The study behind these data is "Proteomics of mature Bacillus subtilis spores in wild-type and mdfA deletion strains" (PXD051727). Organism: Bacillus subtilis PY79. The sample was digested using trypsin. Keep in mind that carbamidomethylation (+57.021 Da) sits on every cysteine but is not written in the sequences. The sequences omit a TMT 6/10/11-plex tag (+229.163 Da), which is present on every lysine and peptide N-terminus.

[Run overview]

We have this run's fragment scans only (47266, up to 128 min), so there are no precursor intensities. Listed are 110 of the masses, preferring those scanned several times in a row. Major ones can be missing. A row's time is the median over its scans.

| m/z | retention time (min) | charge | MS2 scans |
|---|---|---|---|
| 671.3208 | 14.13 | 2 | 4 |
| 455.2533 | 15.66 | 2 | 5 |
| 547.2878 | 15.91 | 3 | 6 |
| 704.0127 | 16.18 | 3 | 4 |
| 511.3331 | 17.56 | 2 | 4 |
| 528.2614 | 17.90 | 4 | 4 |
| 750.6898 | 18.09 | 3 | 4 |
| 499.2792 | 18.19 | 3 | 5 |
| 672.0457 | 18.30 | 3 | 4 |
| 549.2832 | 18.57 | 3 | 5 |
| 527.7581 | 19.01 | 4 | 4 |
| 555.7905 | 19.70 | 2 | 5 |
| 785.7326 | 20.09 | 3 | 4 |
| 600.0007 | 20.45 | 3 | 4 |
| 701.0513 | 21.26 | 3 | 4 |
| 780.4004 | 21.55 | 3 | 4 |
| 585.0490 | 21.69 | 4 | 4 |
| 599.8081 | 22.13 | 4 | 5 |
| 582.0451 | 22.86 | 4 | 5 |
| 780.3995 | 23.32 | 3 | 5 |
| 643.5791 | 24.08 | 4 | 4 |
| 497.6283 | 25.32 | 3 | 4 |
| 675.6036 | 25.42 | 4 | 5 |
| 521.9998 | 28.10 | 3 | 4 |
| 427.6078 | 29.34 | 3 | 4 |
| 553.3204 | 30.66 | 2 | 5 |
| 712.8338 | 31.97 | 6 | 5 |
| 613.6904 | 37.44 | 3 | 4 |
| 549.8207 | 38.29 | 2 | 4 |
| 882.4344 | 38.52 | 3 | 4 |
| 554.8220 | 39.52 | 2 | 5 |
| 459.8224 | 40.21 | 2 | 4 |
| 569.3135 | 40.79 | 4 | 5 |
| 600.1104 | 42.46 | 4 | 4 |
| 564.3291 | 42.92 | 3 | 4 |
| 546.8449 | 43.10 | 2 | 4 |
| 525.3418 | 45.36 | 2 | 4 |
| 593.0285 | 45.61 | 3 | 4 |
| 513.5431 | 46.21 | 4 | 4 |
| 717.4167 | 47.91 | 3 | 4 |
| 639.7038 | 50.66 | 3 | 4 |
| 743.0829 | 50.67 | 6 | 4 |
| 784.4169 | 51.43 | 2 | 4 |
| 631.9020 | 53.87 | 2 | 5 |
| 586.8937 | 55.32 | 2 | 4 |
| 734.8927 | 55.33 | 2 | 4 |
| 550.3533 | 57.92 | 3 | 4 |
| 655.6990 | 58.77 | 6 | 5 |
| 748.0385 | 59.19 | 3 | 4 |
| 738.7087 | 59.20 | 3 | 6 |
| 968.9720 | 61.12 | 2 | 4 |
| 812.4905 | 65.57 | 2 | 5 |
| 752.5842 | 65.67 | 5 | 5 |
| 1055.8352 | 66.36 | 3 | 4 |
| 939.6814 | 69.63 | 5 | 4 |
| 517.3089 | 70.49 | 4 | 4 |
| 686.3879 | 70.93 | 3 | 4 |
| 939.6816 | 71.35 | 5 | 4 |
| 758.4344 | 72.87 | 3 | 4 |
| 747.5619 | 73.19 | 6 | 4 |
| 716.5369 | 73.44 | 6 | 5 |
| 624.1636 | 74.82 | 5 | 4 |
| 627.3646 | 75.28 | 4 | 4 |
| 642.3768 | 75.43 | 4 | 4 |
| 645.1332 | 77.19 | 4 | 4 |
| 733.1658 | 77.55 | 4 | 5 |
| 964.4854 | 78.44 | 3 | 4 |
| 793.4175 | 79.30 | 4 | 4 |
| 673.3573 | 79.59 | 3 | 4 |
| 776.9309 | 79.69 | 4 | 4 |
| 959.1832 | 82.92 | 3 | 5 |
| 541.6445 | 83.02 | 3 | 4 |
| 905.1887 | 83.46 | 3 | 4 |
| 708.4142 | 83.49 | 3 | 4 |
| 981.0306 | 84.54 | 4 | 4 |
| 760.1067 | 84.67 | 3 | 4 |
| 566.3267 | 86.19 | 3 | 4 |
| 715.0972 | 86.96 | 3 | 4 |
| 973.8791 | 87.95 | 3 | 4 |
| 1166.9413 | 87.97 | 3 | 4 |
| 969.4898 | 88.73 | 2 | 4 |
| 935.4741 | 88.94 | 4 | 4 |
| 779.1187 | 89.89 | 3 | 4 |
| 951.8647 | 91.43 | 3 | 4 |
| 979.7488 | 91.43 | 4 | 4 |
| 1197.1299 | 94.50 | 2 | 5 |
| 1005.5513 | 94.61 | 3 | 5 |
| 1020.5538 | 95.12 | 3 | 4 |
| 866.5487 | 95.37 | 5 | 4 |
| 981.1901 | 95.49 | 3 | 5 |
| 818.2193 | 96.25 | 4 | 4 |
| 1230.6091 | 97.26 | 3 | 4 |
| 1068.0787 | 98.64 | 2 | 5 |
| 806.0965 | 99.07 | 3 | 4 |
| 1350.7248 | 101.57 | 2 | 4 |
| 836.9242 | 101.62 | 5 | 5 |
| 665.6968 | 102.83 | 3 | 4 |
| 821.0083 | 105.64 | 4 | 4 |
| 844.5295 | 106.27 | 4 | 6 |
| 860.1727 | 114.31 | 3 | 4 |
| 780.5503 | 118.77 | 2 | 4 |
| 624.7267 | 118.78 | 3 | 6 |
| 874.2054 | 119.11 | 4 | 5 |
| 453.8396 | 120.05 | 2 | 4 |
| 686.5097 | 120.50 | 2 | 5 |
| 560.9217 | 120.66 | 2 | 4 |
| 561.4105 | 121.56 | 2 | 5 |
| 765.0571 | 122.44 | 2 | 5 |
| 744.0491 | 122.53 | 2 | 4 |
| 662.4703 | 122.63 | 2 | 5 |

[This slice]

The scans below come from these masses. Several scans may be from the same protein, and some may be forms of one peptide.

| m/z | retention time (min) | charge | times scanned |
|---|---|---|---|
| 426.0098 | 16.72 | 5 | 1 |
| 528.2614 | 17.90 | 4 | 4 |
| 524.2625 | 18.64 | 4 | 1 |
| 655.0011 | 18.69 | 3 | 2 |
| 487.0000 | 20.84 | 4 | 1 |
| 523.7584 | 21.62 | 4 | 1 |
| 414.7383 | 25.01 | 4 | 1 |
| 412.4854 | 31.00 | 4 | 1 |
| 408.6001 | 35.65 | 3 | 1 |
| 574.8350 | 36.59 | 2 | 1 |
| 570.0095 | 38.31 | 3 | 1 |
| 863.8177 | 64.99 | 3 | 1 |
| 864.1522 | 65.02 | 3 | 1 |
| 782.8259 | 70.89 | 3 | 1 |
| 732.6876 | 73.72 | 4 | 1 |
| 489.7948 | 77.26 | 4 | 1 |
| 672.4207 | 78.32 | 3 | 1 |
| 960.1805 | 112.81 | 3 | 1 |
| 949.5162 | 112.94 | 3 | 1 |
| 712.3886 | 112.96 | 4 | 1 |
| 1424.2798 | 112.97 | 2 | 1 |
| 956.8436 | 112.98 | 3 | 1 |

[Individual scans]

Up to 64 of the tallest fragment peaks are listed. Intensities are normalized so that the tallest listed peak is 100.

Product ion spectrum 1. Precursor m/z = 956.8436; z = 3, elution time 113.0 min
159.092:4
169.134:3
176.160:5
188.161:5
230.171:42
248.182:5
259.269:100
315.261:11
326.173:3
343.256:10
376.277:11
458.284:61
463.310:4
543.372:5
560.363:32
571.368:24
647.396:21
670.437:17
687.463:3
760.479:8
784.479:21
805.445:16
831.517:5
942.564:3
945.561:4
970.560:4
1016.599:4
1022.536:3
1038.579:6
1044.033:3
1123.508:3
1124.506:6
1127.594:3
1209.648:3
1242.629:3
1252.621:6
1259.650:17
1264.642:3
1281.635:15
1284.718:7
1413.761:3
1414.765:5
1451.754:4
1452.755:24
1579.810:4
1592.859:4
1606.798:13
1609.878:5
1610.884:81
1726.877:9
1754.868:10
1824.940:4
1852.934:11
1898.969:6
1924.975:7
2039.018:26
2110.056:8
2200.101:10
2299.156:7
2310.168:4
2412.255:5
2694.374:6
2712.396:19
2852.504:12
Marked peaks: y1 = 376.277 | y2 = 463.310 | y3 = 560.363 | y4 = 647.396 | y5 = 760.479 | y6 = 831.517 | y7 = 945.561 | y8 = 1016.599 | y11 = 1413.761 | y13 = 1609.878 | y13^2 = 805.445 | y16 = 1898.969 | b1 = 343.256 | b2 = 458.284 | b3 = 571.368 | b4 = 670.437 | b5 = 784.479 | b6 = 970.560 | b9 = 1259.650 | b12 = 1606.798 | b14 = 1852.934 | y13-17 = 1592.859 | b8-17 = 1127.594 | b9-17 = 1242.629 | a1 = 315.261 | a3 = 543.372 | a6 = 942.564 | a14 = 1824.940 | Imm-W = 159.092 | cleaved tag = 230.171
Match: IDIVNWSSDPVEFVANALSPSK plus a sodium ion in place of a proton (+21.982 Da), site not determined
Confidence: 90%
Alternatives: none found

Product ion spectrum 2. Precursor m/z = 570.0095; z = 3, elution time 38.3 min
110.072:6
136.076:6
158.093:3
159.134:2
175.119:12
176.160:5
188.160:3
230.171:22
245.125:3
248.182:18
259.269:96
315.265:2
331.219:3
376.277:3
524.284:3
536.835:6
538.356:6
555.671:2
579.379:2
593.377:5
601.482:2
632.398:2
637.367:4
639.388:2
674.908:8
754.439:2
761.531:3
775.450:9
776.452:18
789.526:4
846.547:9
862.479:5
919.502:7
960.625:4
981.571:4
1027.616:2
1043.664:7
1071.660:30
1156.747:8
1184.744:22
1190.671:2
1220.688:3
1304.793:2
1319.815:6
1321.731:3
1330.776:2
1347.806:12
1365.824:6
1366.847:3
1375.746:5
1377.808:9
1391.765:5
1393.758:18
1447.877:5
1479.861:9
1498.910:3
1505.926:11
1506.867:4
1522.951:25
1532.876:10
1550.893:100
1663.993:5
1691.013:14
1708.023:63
Marked peaks: y1 = 175.119 | y4 = 524.284 | y5 = 637.367 | y7 = 862.479 | y8 = 919.502 | y10 = 1377.808 | b1 = 331.219 | b3 = 789.526 | b4 = 846.547 | b6 = 1071.660 | b7 = 1184.744 | b8 = 1347.806 | y1-17 = 158.093 | y2-17 = 245.125 | b8-17 = 1330.776 | a3 = 761.531 | a6 = 1043.664 | a7 = 1156.747 | a8 = 1319.815 | precursor = 1708.023 | Imm-Y = 136.076 | cleaved tag = 230.171
Match: TTKGPQIYVSR
Confidence: 99%
Alternatives: none found

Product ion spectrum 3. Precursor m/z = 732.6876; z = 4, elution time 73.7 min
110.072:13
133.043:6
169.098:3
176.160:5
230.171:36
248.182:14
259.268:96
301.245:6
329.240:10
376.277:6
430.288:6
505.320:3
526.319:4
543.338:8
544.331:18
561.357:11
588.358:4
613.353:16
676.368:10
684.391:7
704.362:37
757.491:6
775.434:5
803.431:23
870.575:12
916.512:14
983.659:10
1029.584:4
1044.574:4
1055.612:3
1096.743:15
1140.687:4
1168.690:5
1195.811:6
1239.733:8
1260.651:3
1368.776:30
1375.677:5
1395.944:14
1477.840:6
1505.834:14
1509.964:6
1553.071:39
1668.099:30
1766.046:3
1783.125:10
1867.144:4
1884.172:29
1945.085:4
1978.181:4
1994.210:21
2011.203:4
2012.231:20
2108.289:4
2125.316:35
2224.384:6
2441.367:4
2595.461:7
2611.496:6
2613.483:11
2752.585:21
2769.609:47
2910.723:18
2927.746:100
Marked peaks: y4 = 757.491 | y5 = 870.575 | y6 = 983.659 | y7 = 1096.743 | y8 = 1195.811 | y9 = 1553.071 | y10 = 1668.099 | y11 = 1783.125 | y12 = 1884.172 | y13 = 2012.231 | y14 = 2125.316 | y15 = 2224.384 | b1 = 329.240 | b2 = 430.288 | b3 = 544.331 | b4 = 704.362 | b5 = 803.431 | b6 = 916.512 | b7 = 1044.574 | b9 = 1260.651 | b10 = 1375.677 | b13 = 1945.085 | b14^2 = 1029.584 | y12-17 = 1867.144 | y13-18 = 1994.210 | y14-17 = 2108.289 | b3-18 = 526.319 | a1 = 301.245 | a4 = 676.368 | a5 = 775.434 | precursor = 2927.746 | Imm-C(cam) = 133.043 | cleaved tag = 230.171
Match: VTNCVLQTDDKVLLLQKPR
Confidence: 99%
Alternatives: none found

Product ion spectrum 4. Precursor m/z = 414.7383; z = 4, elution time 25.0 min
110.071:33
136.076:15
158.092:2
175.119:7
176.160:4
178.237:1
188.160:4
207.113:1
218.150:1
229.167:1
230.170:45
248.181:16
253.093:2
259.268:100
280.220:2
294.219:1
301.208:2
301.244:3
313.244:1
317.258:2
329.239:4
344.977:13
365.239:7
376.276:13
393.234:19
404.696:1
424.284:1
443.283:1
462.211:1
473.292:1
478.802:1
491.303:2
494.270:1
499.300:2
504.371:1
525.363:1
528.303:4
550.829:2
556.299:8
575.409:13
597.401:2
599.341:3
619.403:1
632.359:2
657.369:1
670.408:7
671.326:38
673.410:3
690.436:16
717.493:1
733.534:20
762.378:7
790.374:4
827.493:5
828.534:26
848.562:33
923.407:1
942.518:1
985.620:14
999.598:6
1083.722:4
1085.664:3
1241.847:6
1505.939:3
Marked peaks: y1 = 376.276 | y2 = 733.534 | y3 = 848.562 | y4 = 985.620 | y5^2 = 550.829 | y6^2 = 632.359 | b1 = 393.234 | b2 = 556.299 | b3 = 671.326 | b4^2 = 404.696 | b5 = 923.407 | b5^2 = 462.211 | b4-18 = 790.374 | a1 = 365.239 | a2 = 528.303 | Imm-H = 110.071 | Imm-Y = 136.076 | cleaved tag = 230.170
Match: YYDHDKK
Confidence: 99%
Alternatives: none found

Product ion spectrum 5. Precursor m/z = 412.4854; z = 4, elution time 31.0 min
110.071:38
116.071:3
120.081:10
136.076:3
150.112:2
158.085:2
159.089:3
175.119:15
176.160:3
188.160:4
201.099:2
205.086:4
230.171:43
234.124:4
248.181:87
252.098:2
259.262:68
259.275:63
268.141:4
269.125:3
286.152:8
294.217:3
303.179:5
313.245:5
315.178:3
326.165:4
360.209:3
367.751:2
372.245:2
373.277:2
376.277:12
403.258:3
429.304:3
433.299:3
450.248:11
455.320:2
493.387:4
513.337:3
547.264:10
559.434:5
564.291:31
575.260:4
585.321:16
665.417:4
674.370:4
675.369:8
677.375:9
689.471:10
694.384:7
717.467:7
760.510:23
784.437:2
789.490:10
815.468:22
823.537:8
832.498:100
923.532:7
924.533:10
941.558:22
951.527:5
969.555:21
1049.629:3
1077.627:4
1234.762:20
Marked peaks: no assignments
Match: no reliable match

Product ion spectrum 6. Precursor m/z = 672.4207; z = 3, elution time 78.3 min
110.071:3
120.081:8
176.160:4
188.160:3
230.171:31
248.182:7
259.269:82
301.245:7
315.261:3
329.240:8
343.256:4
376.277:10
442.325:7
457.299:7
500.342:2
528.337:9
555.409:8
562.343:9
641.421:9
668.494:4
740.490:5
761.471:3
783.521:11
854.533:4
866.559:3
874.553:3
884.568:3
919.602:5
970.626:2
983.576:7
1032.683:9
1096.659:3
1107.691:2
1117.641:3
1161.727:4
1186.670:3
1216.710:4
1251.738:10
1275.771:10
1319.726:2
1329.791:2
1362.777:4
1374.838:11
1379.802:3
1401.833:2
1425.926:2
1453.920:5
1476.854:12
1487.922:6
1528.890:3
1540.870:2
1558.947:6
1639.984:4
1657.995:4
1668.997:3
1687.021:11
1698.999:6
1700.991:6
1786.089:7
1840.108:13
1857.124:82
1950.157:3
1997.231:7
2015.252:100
Marked peaks: y1 = 376.277 | y3 = 562.343 | y4 = 919.602 | y5 = 1032.683 | y6 = 1161.727 | y7 = 1275.771 | y8 = 1374.838 | y9 = 1487.922 | y11 = 1687.021 | b1 = 329.240 | b2 = 457.299 | b3 = 528.337 | b4 = 641.421 | b5 = 740.490 | b6 = 854.533 | b7 = 983.576 | b8 = 1096.659 | b9 = 1453.920 | b11 = 1639.984 | y11-18 = 1668.997 | a1 = 301.245 | a3 = 500.342 | a9 = 1425.926 | precursor = 2015.252 | cleaved tag = 230.171
Match: VQAIVNELKGEK
Confidence: 99%
Alternatives: none found

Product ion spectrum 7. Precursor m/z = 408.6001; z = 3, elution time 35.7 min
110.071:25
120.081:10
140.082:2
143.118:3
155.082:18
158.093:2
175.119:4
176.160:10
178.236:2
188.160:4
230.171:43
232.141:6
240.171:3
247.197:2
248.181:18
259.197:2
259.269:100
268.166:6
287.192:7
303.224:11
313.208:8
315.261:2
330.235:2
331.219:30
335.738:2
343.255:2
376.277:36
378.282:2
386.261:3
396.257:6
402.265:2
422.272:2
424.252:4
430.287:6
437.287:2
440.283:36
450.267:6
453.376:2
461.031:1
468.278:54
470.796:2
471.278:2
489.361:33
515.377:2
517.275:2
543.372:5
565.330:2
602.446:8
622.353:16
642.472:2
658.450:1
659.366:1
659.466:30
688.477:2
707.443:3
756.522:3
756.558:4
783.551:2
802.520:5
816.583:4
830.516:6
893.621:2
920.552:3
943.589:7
Marked peaks: y1 = 376.277 | y2 = 489.361 | y3 = 602.446 | y4 = 659.466 | y4^2 = 330.235 | y5 = 756.522 | b1 = 331.219 | b2 = 468.278 | b3 = 565.330 | b4 = 622.353 | b2-18 = 450.267 | b6-18 = 830.516 | a1 = 303.224 | a2 = 440.283 | int(PG) = 155.082 | int(PGL) = 268.166 | Imm-H = 110.071 | cleaved tag = 230.171
Match: THPGLLK
Confidence: 99%
Alternatives: none found

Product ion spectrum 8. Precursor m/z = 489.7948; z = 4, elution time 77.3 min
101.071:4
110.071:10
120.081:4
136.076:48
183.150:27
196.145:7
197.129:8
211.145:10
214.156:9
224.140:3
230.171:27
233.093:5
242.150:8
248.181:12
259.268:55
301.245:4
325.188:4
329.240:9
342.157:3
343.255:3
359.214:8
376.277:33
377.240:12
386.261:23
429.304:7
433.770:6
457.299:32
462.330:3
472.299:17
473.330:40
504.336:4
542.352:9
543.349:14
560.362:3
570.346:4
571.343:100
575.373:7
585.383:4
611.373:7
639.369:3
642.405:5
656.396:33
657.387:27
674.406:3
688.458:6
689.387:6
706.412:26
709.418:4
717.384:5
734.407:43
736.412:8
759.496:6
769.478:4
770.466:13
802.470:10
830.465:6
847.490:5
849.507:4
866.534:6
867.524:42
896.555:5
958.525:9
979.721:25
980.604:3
Marked peaks: y1 = 376.277 | y2 = 504.336 | y3 = 575.373 | y4 = 688.458 | y5 = 759.496 | y6 = 896.555 | b1 = 359.214 | b2 = 472.299 | b3 = 585.383 | b4 = 642.405 | Imm-Q = 101.071 | Imm-H = 110.071 | Imm-F = 120.081 | cleaved tag = 230.171
Match: ELIGTIGFHALAQK
Confidence: 90%
Alternatives: none found

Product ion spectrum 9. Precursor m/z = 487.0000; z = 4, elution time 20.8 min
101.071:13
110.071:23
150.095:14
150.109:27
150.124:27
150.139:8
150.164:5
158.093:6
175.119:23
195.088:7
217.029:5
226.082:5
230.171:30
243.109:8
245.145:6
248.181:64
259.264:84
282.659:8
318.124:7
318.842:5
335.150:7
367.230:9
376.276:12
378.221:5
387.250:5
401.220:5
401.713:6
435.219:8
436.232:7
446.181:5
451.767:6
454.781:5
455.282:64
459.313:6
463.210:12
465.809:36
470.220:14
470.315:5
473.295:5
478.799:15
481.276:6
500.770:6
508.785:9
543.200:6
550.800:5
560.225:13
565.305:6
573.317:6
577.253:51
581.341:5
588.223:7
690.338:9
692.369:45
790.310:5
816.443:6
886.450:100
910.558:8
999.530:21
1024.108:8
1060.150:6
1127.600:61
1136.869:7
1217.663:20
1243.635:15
Marked peaks: y1 = 175.119 | y2 = 335.150 | y3 = 463.210 | y4 = 577.253 | y5 = 690.338 | b1 = 367.230 | b2 = 481.276 | b3^2 = 282.659 | b4 = 692.369 | b6 = 886.450 | b7 = 999.530 | b8 = 1127.600 | y1-17 = 158.093 | y2-17 = 318.124 | y3-17 = 446.181 | y4-17 = 560.225 | b6-17^2 = 435.219 | int(QHGL) = 436.232 | Imm-Q = 101.071 | Imm-H = 110.071 | cleaved tag = 230.171
Match: HNT[Dehydrated]QHGLQQLNQCR
Confidence: 90%
Alternatives: none found

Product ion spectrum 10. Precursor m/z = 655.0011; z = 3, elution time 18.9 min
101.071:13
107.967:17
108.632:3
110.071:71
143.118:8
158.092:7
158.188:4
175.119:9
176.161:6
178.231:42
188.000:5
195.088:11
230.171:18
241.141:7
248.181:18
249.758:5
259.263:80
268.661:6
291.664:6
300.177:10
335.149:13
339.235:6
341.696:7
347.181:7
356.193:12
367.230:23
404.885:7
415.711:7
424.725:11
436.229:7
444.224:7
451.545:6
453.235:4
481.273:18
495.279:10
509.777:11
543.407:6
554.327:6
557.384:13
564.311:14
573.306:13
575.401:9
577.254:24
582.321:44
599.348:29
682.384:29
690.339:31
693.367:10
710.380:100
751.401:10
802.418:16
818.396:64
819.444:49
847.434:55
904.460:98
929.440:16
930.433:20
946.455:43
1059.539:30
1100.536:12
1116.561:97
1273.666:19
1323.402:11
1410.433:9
Against scan 9, this peptide measures about 18.01 Da heavier. The peaks in common include that scan's b1, b2, y1, y2, y4 and y5. Shifted by that mass, divided by the ion's charge: scan 9's b3^2 to 291.664, b4 to 710.380, b6 to 904.460.
Marked peaks: y1 = 175.119 | y2 = 335.149 | y4 = 577.254 | y5 = 690.339 | y6 = 818.396 | y7 = 946.455 | y8 = 1059.539 | y9 = 1116.561 | b1 = 367.230 | b2 = 481.273 | b2^2 = 241.141 | b3 = 582.321 | b3^2 = 291.664 | b4 = 710.380 | b5 = 847.434 | b6 = 904.460 | b8^2 = 573.306 | b9 = 1273.666 | y1-17 = 158.092 | b3-18 = 564.311 | b4-17^2 = 347.181 | b5-17^2 = 415.711 | b6-17^2 = 444.224 | a1 = 339.235 | a3 = 554.327 | a4 = 682.384 | a5 = 819.444 | int(HG) = 195.088 | int(QLN) = 356.193 | int(QHGL) = 436.229 | Imm-Q = 101.071 | Imm-H = 110.071 | cleaved tag = 230.171
Match: HNTQHGLQQLNQCR
Confidence: 99%
Alternatives: none found

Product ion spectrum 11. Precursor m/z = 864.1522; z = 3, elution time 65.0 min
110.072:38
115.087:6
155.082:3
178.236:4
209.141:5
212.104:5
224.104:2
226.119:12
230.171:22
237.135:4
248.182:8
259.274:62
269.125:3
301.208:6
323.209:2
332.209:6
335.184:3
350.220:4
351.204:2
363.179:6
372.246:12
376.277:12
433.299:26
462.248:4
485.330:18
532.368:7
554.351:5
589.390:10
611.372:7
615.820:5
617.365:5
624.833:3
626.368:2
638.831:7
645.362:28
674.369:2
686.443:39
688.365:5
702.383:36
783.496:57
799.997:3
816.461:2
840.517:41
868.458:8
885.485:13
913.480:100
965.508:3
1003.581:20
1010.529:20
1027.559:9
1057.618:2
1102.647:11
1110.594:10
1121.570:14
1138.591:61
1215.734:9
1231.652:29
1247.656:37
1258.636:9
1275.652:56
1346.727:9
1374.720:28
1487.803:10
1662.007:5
Marked peaks: y1 = 376.277 | y2 = 433.299 | y3 = 532.368 | y4 = 589.390 | y5 = 686.443 | y6 = 783.496 | y7 = 840.517 | y8 = 1003.581 | y9 = 1102.647 | y10 = 1215.734 | b1 = 301.208 | b2 = 372.246 | b3 = 485.330 | b4 = 645.362 | b5 = 702.383 | b7 = 913.480 | b8 = 1010.529 | b9 = 1138.591 | b10 = 1275.652 | b11 = 1374.720 | b12 = 1487.803 | b9-17 = 1121.570 | b10-17 = 1258.636 | a4 = 617.365 | a7 = 885.485 | a9 = 1110.594 | a10 = 1247.656 | a11 = 1346.727 | int(GP) = 155.082 | int(HV-28) = 209.141 | int(PN) = 212.104 | int(PQ) = 226.119 | int(HV) = 237.135 | int(GPN) = 269.125 | int(HVI) = 350.220 | int(PPGV) = 351.204 | int(PQH) = 363.179 | int(PQHV) = 462.248 | Imm-H = 110.072 | cleaved tag = 230.171
Match: AALCGPNPQHVIVYGPPGVGK isolated at M+1
Confidence: 99%
Alternatives: none found

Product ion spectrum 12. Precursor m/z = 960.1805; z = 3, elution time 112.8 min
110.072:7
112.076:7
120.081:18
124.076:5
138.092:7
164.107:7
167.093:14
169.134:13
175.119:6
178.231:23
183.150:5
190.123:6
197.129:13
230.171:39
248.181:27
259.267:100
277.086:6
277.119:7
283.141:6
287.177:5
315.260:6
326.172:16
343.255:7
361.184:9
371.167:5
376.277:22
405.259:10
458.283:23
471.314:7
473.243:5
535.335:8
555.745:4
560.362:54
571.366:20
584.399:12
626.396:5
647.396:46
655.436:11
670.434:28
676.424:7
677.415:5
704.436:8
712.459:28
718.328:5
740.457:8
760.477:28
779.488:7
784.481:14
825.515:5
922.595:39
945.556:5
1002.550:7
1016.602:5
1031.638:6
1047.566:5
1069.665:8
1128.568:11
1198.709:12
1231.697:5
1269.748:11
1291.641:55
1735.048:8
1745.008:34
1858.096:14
Compared with scan 1, this peptide measures about 10.01 Da heavier. Recurring here: that scan's b4, b5, y1, y3, y4, y5, y7 and y8.
Marked peaks: y1 = 376.277 | y3 = 560.362 | y4 = 647.396 | y5 = 760.477 | y7 = 945.556 | y8 = 1016.602 | b1 = 343.255 | b2 = 458.283 | b3 = 571.366 | b4 = 670.434 | b5 = 784.481 | b6 = 1002.550 | b9 = 1291.641 | a1 = 315.260 | int(PVE) = 326.172 | int(PVEF) = 473.243 | Imm-F = 120.081 | cleaved tag = 230.171
Match: IDIVNW[Dioxidation]SSDPVEFVANALSPSK
Confidence: 90%
Alternatives: none found

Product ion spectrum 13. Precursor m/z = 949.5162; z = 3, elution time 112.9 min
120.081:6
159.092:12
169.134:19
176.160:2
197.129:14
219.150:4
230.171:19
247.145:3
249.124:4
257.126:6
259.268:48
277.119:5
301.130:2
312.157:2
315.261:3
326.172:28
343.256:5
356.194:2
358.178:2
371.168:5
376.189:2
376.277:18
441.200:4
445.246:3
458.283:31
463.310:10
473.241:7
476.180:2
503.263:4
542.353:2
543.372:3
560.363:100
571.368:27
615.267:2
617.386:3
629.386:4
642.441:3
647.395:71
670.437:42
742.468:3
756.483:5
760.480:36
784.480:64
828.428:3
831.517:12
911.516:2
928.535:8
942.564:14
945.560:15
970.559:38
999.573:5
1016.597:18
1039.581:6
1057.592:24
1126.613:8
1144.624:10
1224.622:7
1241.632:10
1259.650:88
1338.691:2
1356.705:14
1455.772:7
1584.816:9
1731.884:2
Against scan 1, the neutral mass is about 21.98 Da lighter. Shared peaks include scan 1's y1, y2, y3, y4, y5, y6, y7 and y8. Shifted by that mass: scan 1's b12 to 1584.816.
Marked peaks: y1 = 376.277 | y2 = 463.310 | y3 = 560.363 | y4 = 647.395 | y5 = 760.480 | y6 = 831.517 | y7 = 945.560 | y8 = 1016.597 | b1 = 343.256 | b2 = 458.283 | b3 = 571.368 | b4 = 670.437 | b5 = 784.480 | b6 = 970.559 | b7 = 1057.592 | b8 = 1144.624 | b9 = 1259.650 | b10 = 1356.705 | b11 = 1455.772 | b12 = 1584.816 | b13 = 1731.884 | y3-18 = 542.353 | y4-18 = 629.386 | y5-18 = 742.468 | y7-17 = 928.535 | y8-17 = 999.573 | b7-18 = 1039.581 | b8-18 = 1126.613 | b9-18 = 1241.632 | b10-18 = 1338.691 | a1 = 315.261 | a3 = 543.372 | a4 = 642.441 | a5 = 756.483 | a6 = 942.564 | int(PV-28) = 169.134 | int(PV) = 197.129 | int(FV-28) = 219.150 | int(FV) = 247.145 | int(EF-28) = 249.124 | int(ANA) = 257.126 | int(EF) = 277.119 | int(NW) = 301.130 | int(DPV) = 312.157 | int(PVE) = 326.172 | int(VANA) = 356.194 | int(VEF-18) = 358.178 | int(VEF) = 376.189 | int(DPVE) = 441.200 | int(PVEF) = 473.241 | int(WSSD) = 476.180 | Imm-F = 120.081 | Imm-W = 159.092 | cleaved tag = 230.171
Match: IDIVNWSSDPVEFVANALSPSK
Confidence: 99%
Alternatives: none found

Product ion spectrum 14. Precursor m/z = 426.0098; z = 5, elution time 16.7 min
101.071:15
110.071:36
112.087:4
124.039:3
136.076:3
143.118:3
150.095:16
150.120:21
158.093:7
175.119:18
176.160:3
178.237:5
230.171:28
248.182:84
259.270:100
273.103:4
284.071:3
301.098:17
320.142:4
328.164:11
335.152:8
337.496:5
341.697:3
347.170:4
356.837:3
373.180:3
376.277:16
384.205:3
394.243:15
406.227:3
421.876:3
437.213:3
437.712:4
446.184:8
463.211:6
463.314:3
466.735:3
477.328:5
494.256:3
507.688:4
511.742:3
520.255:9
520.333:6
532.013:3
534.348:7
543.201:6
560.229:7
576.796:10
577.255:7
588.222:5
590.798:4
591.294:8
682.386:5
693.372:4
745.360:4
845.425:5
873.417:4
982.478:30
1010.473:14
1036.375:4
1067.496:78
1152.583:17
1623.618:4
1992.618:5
Against scan 10, the neutral mass is about 163.03 Da heavier. Recurring here: scan 10's y1, y2 and y4. Moved by the same mass, divided by the ion's charge: scan 10's b3 to 745.360 (b4 here), b3^2 to 373.180 (b4^2 here), b4 to 873.417 (b5 here), b5 to 1010.473 (b6 here), b6 to 1067.496 (b7 here).
Marked peaks: y1 = 175.119 | y2 = 335.152 | y3 = 463.211 | y4 = 577.255 | b4 = 745.360 | b4^2 = 373.180 | b5 = 873.417 | b5^2 = 437.213 | b6 = 1010.473 | b6^3 = 337.496 | b7 = 1067.496 | b8^2 = 590.798 | y1-17 = 158.093 | y3-17 = 446.184 | y4-17 = 560.229 | a5 = 845.425 | a6 = 982.478 | Imm-Q = 101.071 | Imm-H = 110.071 | Imm-R-17 = 112.087 | cleaved tag = 230.171
Match: M[Oxidation]H[Oxidation]NTQHGLQQLNQCR
Confidence: 70%
Alternatives: none found

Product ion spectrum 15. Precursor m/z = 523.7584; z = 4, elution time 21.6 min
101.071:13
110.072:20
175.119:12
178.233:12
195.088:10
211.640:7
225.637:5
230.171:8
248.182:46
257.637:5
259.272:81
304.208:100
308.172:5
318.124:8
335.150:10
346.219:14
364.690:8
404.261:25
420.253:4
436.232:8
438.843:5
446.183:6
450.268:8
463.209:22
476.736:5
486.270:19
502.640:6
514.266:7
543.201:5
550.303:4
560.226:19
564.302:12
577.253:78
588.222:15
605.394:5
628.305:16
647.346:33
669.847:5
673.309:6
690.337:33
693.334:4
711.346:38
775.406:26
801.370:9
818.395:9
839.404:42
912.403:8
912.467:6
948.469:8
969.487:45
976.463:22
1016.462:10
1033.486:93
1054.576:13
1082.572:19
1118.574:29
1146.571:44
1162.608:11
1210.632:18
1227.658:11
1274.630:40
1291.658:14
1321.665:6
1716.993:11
Against scan 9, the neutral mass is about 147.03 Da heavier. Recurring here: scan 9's y1, y2, y3, y4 and y5. Moved by the same mass: that scan's b1 to 514.266 (b2 here), b2 to 628.305 (b3 here), b4 to 839.404 (b5 here), b6 to 1033.486 (b7 here), b7 to 1146.571 (b8 here).
Marked peaks: y1 = 175.119 | y2 = 335.150 | y3 = 463.209 | y4 = 577.253 | y5 = 690.337 | y6 = 818.395 | b2 = 514.266 | b2^2 = 257.637 | b3 = 628.305 | b4 = 711.346 | b5 = 839.404 | b6 = 976.463 | b7 = 1033.486 | b8 = 1146.571 | b9 = 1274.630 | y2-17 = 318.124 | y3-17 = 446.183 | y4-17 = 560.226 | y5-17 = 673.309 | y6-17 = 801.370 | b2-64 = 450.268 | b4-64 = 647.346 | b4-18 = 693.334 | b5-64 = 775.406 | b6-64 = 912.467 | b7-64 = 969.487 | b7-17 = 1016.462 | b8-64 = 1082.572 | b9-64 = 1210.632 | a2 = 486.270 | a6 = 948.469 | a8 = 1118.574 | int(HG) = 195.088 | int(HGL) = 308.172 | int(QHGL) = 436.232 | Imm-Q = 101.071 | Imm-H = 110.072 | cleaved tag = 230.171
Match: M[Oxidation]HNT[Dehydrated]QHGLQQLNQCR
Confidence: 55%
Alternatives: MH[Oxidation]NT[Dehydrated]QHGLQQLNQCR (prob. 35%)

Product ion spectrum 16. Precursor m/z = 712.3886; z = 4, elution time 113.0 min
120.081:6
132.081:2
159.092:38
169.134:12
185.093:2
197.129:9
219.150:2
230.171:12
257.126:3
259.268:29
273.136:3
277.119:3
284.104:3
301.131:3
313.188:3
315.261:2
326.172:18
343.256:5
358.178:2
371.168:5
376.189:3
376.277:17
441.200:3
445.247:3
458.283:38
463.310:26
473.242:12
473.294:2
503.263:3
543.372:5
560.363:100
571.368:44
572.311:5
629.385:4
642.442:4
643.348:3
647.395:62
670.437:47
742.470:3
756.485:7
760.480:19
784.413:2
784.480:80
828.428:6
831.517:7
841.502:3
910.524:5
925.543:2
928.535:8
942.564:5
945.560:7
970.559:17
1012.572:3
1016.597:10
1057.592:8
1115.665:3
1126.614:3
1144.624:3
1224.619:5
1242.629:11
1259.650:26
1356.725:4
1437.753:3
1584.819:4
Same neutral mass as scan 13, in a different charge state and at about the same time. Shared peaks include scan 13's y1, y2, y3, y4, y5, y6, y7 and y8.
Marked peaks: y1 = 376.277 | y2 = 463.310 | y3 = 560.363 | y4 = 647.395 | y5 = 760.480 | y6 = 831.517 | y7 = 945.560 | y8 = 1016.597 | y9 = 1115.665 | b1 = 343.256 | b2 = 458.283 | b3 = 571.368 | b4 = 670.437 | b5 = 784.480 | b6 = 970.559 | b7 = 1057.592 | b8 = 1144.624 | b9 = 1259.650 | b12 = 1584.819 | y4-18 = 629.385 | y5-18 = 742.470 | y7-17 = 928.535 | b8-18 = 1126.614 | b9-17 = 1242.629 | b11-18 = 1437.753 | a1 = 315.261 | a3 = 543.372 | a4 = 642.442 | a5 = 756.485 | a6 = 942.564 | int(PV-28) = 169.134 | int(SP) = 185.093 | int(PV) = 197.129 | int(ANA) = 257.126 | int(NW-28) = 273.136 | int(EF) = 277.119 | int(NW) = 301.131 | int(PVE) = 326.172 | int(VEF-18) = 358.178 | int(VEF) = 376.189 | int(DPVE) = 441.200 | int(PVEF) = 473.242 | int(PVEFV) = 572.311 | int(PVEFVA) = 643.348 | Imm-F = 120.081 | Imm-W = 159.092 | cleaved tag = 230.171
Match: IDIVNWSSDPVEFVANALSPSK
Confidence: 99%
Alternatives: none found

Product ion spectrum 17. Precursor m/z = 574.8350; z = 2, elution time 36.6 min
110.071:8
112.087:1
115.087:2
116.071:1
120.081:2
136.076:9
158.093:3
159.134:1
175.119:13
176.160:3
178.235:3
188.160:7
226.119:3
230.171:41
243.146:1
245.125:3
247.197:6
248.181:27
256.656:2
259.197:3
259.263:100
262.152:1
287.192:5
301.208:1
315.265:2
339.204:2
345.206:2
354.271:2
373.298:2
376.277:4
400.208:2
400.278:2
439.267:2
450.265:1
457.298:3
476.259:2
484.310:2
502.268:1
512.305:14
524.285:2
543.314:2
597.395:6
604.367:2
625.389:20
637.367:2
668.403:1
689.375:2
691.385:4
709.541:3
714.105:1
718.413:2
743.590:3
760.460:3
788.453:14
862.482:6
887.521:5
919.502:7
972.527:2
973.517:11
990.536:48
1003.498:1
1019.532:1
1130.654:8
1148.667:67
Relative to scan 2, this peptide measures about 559.35 Da lighter. Shared peaks include that scan's y1, y4, y5 and y7. Moved by the same mass: scan 2's b4 to 287.192 (b1 here), b6 to 512.305 (b3 here), b7 to 625.389 (b4 here), b8 to 788.453 (b5 here).
Marked peaks: y1 = 175.119 | y2 = 262.152 | y4 = 524.285 | y5 = 637.367 | y7 = 862.482 | b1 = 287.192 | b3 = 512.305 | b4 = 625.389 | b5 = 788.453 | b6 = 887.521 | y1-17 = 158.093 | y2-17 = 245.125 | a1 = 259.197 | a3 = 484.310 | a4 = 597.395 | a5 = 760.460 | precursor = 1148.667 | int(PQI) = 339.204 | int(PQIY) = 502.268 | Imm-R-17 = 112.087 | Imm-Y = 136.076 | cleaved tag = 230.171
Match: GPQIYVSR
Confidence: 99%
Alternatives: none found

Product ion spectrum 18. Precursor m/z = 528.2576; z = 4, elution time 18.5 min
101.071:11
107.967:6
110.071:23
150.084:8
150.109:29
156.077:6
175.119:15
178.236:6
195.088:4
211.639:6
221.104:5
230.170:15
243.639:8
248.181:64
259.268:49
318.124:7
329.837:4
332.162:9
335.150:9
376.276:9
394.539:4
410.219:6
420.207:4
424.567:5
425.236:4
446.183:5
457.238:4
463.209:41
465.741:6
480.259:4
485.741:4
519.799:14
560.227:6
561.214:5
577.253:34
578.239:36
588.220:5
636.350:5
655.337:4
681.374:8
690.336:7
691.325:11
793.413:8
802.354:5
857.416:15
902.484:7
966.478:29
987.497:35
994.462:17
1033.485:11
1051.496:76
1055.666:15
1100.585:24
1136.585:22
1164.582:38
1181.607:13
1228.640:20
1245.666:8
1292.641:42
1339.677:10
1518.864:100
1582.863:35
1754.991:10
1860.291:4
Relative to scan 10, the neutral mass is about 147.02 Da heavier. The peaks in common include scan 10's y1, y2, y4 and y5. Shifted by that mass: that scan's b4 to 857.416 (b5 here), b6 to 1051.496 (b7 here).
Marked peaks: y1 = 175.119 | y2 = 335.150 | y3 = 463.209 | y4 = 577.253 | y5 = 690.336 | b5 = 857.416 | b6^3 = 332.162 | b7 = 1051.496 | b8 = 1164.582 | b9 = 1292.641 | y2-17 = 318.124 | y3-17 = 446.183 | y4-17 = 560.227 | b5-64 = 793.413 | b5-18^2 = 420.207 | b7-64 = 987.497 | b7-18 = 1033.485 | b8-64 = 1100.585 | b9-64 = 1228.640 | a8 = 1136.585 | Imm-Q = 101.071 | Imm-H = 110.071 | cleaved tag = 230.170
Match: M[Oxidation]HNTQHGLQQLNQCR
Confidence: 90%
Alternatives: none found

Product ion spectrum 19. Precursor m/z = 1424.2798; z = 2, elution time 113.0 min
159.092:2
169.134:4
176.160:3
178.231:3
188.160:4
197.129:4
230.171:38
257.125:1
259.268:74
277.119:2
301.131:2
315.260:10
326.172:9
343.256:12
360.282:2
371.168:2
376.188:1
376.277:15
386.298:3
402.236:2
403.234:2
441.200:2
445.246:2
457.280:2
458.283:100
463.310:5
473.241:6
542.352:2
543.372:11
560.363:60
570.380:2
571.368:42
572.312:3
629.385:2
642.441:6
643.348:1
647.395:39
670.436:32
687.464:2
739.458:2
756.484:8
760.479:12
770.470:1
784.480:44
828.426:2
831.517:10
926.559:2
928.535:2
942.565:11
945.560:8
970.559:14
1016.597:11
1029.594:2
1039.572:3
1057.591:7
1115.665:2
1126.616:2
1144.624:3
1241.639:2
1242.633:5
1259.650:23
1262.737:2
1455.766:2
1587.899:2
Marked peaks: y1 = 376.277 | y2 = 463.310 | y3 = 560.363 | y4 = 647.395 | y5 = 760.479 | y6 = 831.517 | y7 = 945.560 | y8 = 1016.597 | y9 = 1115.665 | y10 = 1262.737 | y13 = 1587.899 | b1 = 343.256 | b2 = 458.283 | b3 = 571.368 | b4 = 670.436 | b5 = 784.480 | b6 = 970.559 | b7 = 1057.591 | b8 = 1144.624 | b9 = 1259.650 | b11 = 1455.766 | y3-18 = 542.352 | y4-18 = 629.385 | y7-17 = 928.535 | b7-18 = 1039.572 | b8-18 = 1126.616 | b9-18 = 1241.639 | b9-17 = 1242.633 | a1 = 315.260 | a3 = 543.372 | a4 = 642.441 | a5 = 756.484 | a6 = 942.565 | a7 = 1029.594 | int(PV-28) = 169.134 | int(PV) = 197.129 | int(ANA) = 257.125 | int(EF) = 277.119 | int(NW) = 301.131 | int(PVE) = 326.172 | int(VEF) = 376.188 | int(DPVE) = 441.200 | int(PVEF) = 473.241 | int(PVEFV) = 572.312 | int(PVEFVA) = 643.348 | Imm-W = 159.092 | cleaved tag = 230.171
Match: IDIVNWSSDPVEFVANALSPSK isolated at M+1
Confidence: 99%
Alternatives: none found

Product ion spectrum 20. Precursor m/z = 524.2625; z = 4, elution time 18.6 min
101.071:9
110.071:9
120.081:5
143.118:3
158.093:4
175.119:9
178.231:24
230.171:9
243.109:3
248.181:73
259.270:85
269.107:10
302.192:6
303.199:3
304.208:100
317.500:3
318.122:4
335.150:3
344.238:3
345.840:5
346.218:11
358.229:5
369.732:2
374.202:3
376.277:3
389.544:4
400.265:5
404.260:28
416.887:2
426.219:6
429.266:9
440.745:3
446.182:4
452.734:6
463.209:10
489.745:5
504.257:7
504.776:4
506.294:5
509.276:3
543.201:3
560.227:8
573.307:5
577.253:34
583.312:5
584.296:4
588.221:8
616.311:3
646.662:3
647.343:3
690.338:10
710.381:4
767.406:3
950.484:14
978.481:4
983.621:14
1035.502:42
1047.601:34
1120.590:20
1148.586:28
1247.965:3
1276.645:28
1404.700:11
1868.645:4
Relative to scan 18, the neutral mass is about 15.98 Da lighter. Shared peaks include that scan's y1, y2, y3, y4 and y5. Shifted by that mass: scan 18's b7 to 1035.502, b8 to 1148.586, b9 to 1276.645.
Marked peaks: y1 = 175.119 | y2 = 335.150 | y3 = 463.209 | y4 = 577.253 | y5 = 690.338 | b6 = 978.481 | b6^2 = 489.745 | b7 = 1035.502 | b7^3 = 345.840 | b8 = 1148.586 | b9 = 1276.645 | b9^3 = 426.219 | b10 = 1404.700 | y1-17 = 158.093 | y2-17 = 318.122 | y3-17 = 446.182 | y4-17 = 560.227 | a6 = 950.484 | a8 = 1120.590 | Imm-Q = 101.071 | Imm-H = 110.071 | cleaved tag = 230.171
Match: MHNTQHGLQQLNQCR
Confidence: 99%
Alternatives: none found

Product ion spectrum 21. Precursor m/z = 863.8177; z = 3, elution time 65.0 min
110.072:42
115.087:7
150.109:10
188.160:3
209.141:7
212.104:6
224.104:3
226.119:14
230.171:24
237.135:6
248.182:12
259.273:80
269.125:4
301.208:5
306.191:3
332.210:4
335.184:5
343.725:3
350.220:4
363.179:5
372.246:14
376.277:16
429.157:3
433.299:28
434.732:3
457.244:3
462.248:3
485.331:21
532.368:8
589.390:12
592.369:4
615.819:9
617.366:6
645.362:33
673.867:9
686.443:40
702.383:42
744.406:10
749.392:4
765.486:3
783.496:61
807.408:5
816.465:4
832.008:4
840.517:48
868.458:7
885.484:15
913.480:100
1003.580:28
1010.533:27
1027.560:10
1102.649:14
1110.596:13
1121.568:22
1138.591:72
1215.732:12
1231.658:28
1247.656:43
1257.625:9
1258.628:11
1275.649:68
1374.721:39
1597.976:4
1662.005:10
Marked peaks: y1 = 376.277 | y2 = 433.299 | y3 = 532.368 | y4 = 589.390 | y5 = 686.443 | y5^2 = 343.725 | y6 = 783.496 | y7 = 840.517 | y8 = 1003.580 | y9 = 1102.649 | y10 = 1215.732 | b1 = 301.208 | b2 = 372.246 | b3 = 485.331 | b4 = 645.362 | b5 = 702.383 | b7 = 913.480 | b8 = 1010.533 | b9 = 1138.591 | b10 = 1275.649 | b11 = 1374.721 | b12^2 = 744.406 | b9-17 = 1121.568 | b10-17 = 1258.628 | a4 = 617.366 | a7 = 885.484 | a9 = 1110.596 | a10 = 1247.656 | int(HV-28) = 209.141 | int(PN) = 212.104 | int(PQ) = 226.119 | int(HV) = 237.135 | int(GPN) = 269.125 | int(HVI) = 350.220 | int(PQH) = 363.179 | int(CGPN) = 429.157 | int(PQHV) = 462.248 | Imm-H = 110.072 | cleaved tag = 230.171
Match: AALCGPNPQHVIVYGPPGVGK
Confidence: 99%
Alternatives: none found

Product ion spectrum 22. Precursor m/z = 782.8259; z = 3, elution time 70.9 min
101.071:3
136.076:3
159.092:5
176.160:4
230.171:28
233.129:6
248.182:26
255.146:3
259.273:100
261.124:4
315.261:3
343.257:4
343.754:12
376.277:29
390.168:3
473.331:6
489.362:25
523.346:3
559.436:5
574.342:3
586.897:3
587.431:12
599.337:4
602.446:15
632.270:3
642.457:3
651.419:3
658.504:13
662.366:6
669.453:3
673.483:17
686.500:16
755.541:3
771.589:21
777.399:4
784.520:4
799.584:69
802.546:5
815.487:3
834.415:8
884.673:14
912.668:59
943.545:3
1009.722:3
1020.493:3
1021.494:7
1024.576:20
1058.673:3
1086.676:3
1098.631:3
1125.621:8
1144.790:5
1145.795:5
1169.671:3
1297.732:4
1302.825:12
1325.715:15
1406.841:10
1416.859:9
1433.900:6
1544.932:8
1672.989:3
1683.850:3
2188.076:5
Marked peaks: y1 = 376.277 | y2 = 489.362 | y3 = 602.446 | y4 = 673.483 | b1 = 587.431 | b2 = 686.500 | b2^2 = 343.754 | b3 = 799.584 | b4 = 912.668 | b5 = 1009.722 | b6^2 = 586.897 | b7^2 = 651.419 | b8 = 1416.859 | b10 = 1672.989 | y5-17 = 784.520 | a1 = 559.436 | a2 = 658.504 | a3 = 771.589 | a4 = 884.673 | int(PY-28) = 233.129 | int(PY) = 261.124 | int(PYE) = 390.168 | Imm-Q = 101.071 | Imm-Y = 136.076 | cleaved tag = 230.171
Match: KVIIPYEN[Deamidated]QQAILK isolated at M+1
Confidence: 55%
Alternatives: KVIIPYENQQAILK isolated at M+2 (prob. 35%)

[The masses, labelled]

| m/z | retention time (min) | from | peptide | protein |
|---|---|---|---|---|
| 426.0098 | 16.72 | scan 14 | M[Oxidation]H[Oxidation]NTQHGLQQLNQCR (uncertain) | yxeD, if the peptide is right |
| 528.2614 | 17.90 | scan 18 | M[Oxidation]HNTQHGLQQLNQCR | yxeD |
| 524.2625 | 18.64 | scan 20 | MHNTQHGLQQLNQCR | yxeD |
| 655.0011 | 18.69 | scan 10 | HNTQHGLQQLNQCR | yxeD |
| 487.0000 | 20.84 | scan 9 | HNT[Dehydrated]QHGLQQLNQCR | yxeD |
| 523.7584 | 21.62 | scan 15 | M[Oxidation]HNT[Dehydrated]QHGLQQLNQCR (site uncertain) | yxeD |
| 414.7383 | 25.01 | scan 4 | YYDHDKK | cotC (or a close relative) |
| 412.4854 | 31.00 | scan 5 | not assigned | - |
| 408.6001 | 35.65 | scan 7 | THPGLLK | nusA |
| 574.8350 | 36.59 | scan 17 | GPQIYVSR | nusA |
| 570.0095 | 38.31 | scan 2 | TTKGPQIYVSR | nusA |
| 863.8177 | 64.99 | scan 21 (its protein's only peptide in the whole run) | AALCGPNPQHVIVYGPPGVGK | lon2 (rests on one peptide) |
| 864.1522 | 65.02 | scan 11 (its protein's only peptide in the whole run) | AALCGPNPQHVIVYGPPGVGK isolated at M+1 | lon2 (rests on one peptide) |
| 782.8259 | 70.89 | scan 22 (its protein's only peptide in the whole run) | KVIIPYEN[Deamidated]QQAILK isolated at M+1 (uncertain) | lon2 (rests on one peptide) |
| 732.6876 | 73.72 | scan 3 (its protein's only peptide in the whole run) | VTNCVLQTDDKVLLLQKPR | yvcI (rests on one peptide) |
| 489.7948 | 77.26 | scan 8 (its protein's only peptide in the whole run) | ELIGTIGFHALAQK | yoaA (rests on one peptide) |
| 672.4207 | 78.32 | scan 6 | VQAIVNELKGEK | nusA |
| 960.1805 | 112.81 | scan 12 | IDIVNW[Dioxidation]SSDPVEFVANALSPSK | nusA |
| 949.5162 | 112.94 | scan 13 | IDIVNWSSDPVEFVANALSPSK | nusA |
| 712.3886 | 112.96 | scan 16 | IDIVNWSSDPVEFVANALSPSK | nusA |
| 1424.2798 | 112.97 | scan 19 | IDIVNWSSDPVEFVANALSPSK isolated at M+1 | nusA |
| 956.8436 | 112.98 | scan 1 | IDIVNWSSDPVEFVANALSPSK + a sodium ion in place of a proton (+21.982 Da) (site open) | nusA |

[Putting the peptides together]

- Scans 1, 2, 6, 7, 12, 13, 16, 17 and 19: 5 peptides of Transcription termination/antitermination protein NusA (nusA, P32727). These scans cover residues 188-205 and 258-291 of its 371 residues.
- Scans 9, 10, 15, 18 and 20: 2 peptides of Uncharacterized protein YxeD (yxeD, P54943). These scans cover residues 1-15 of its 117 residues. Scan 14 may belong here too.
- Scans 11, 21 and 22: 2 peptides of Lon protease 2 (lon2, P42425). These scans cover residues 83-103 and 499-512 of its 552 residues.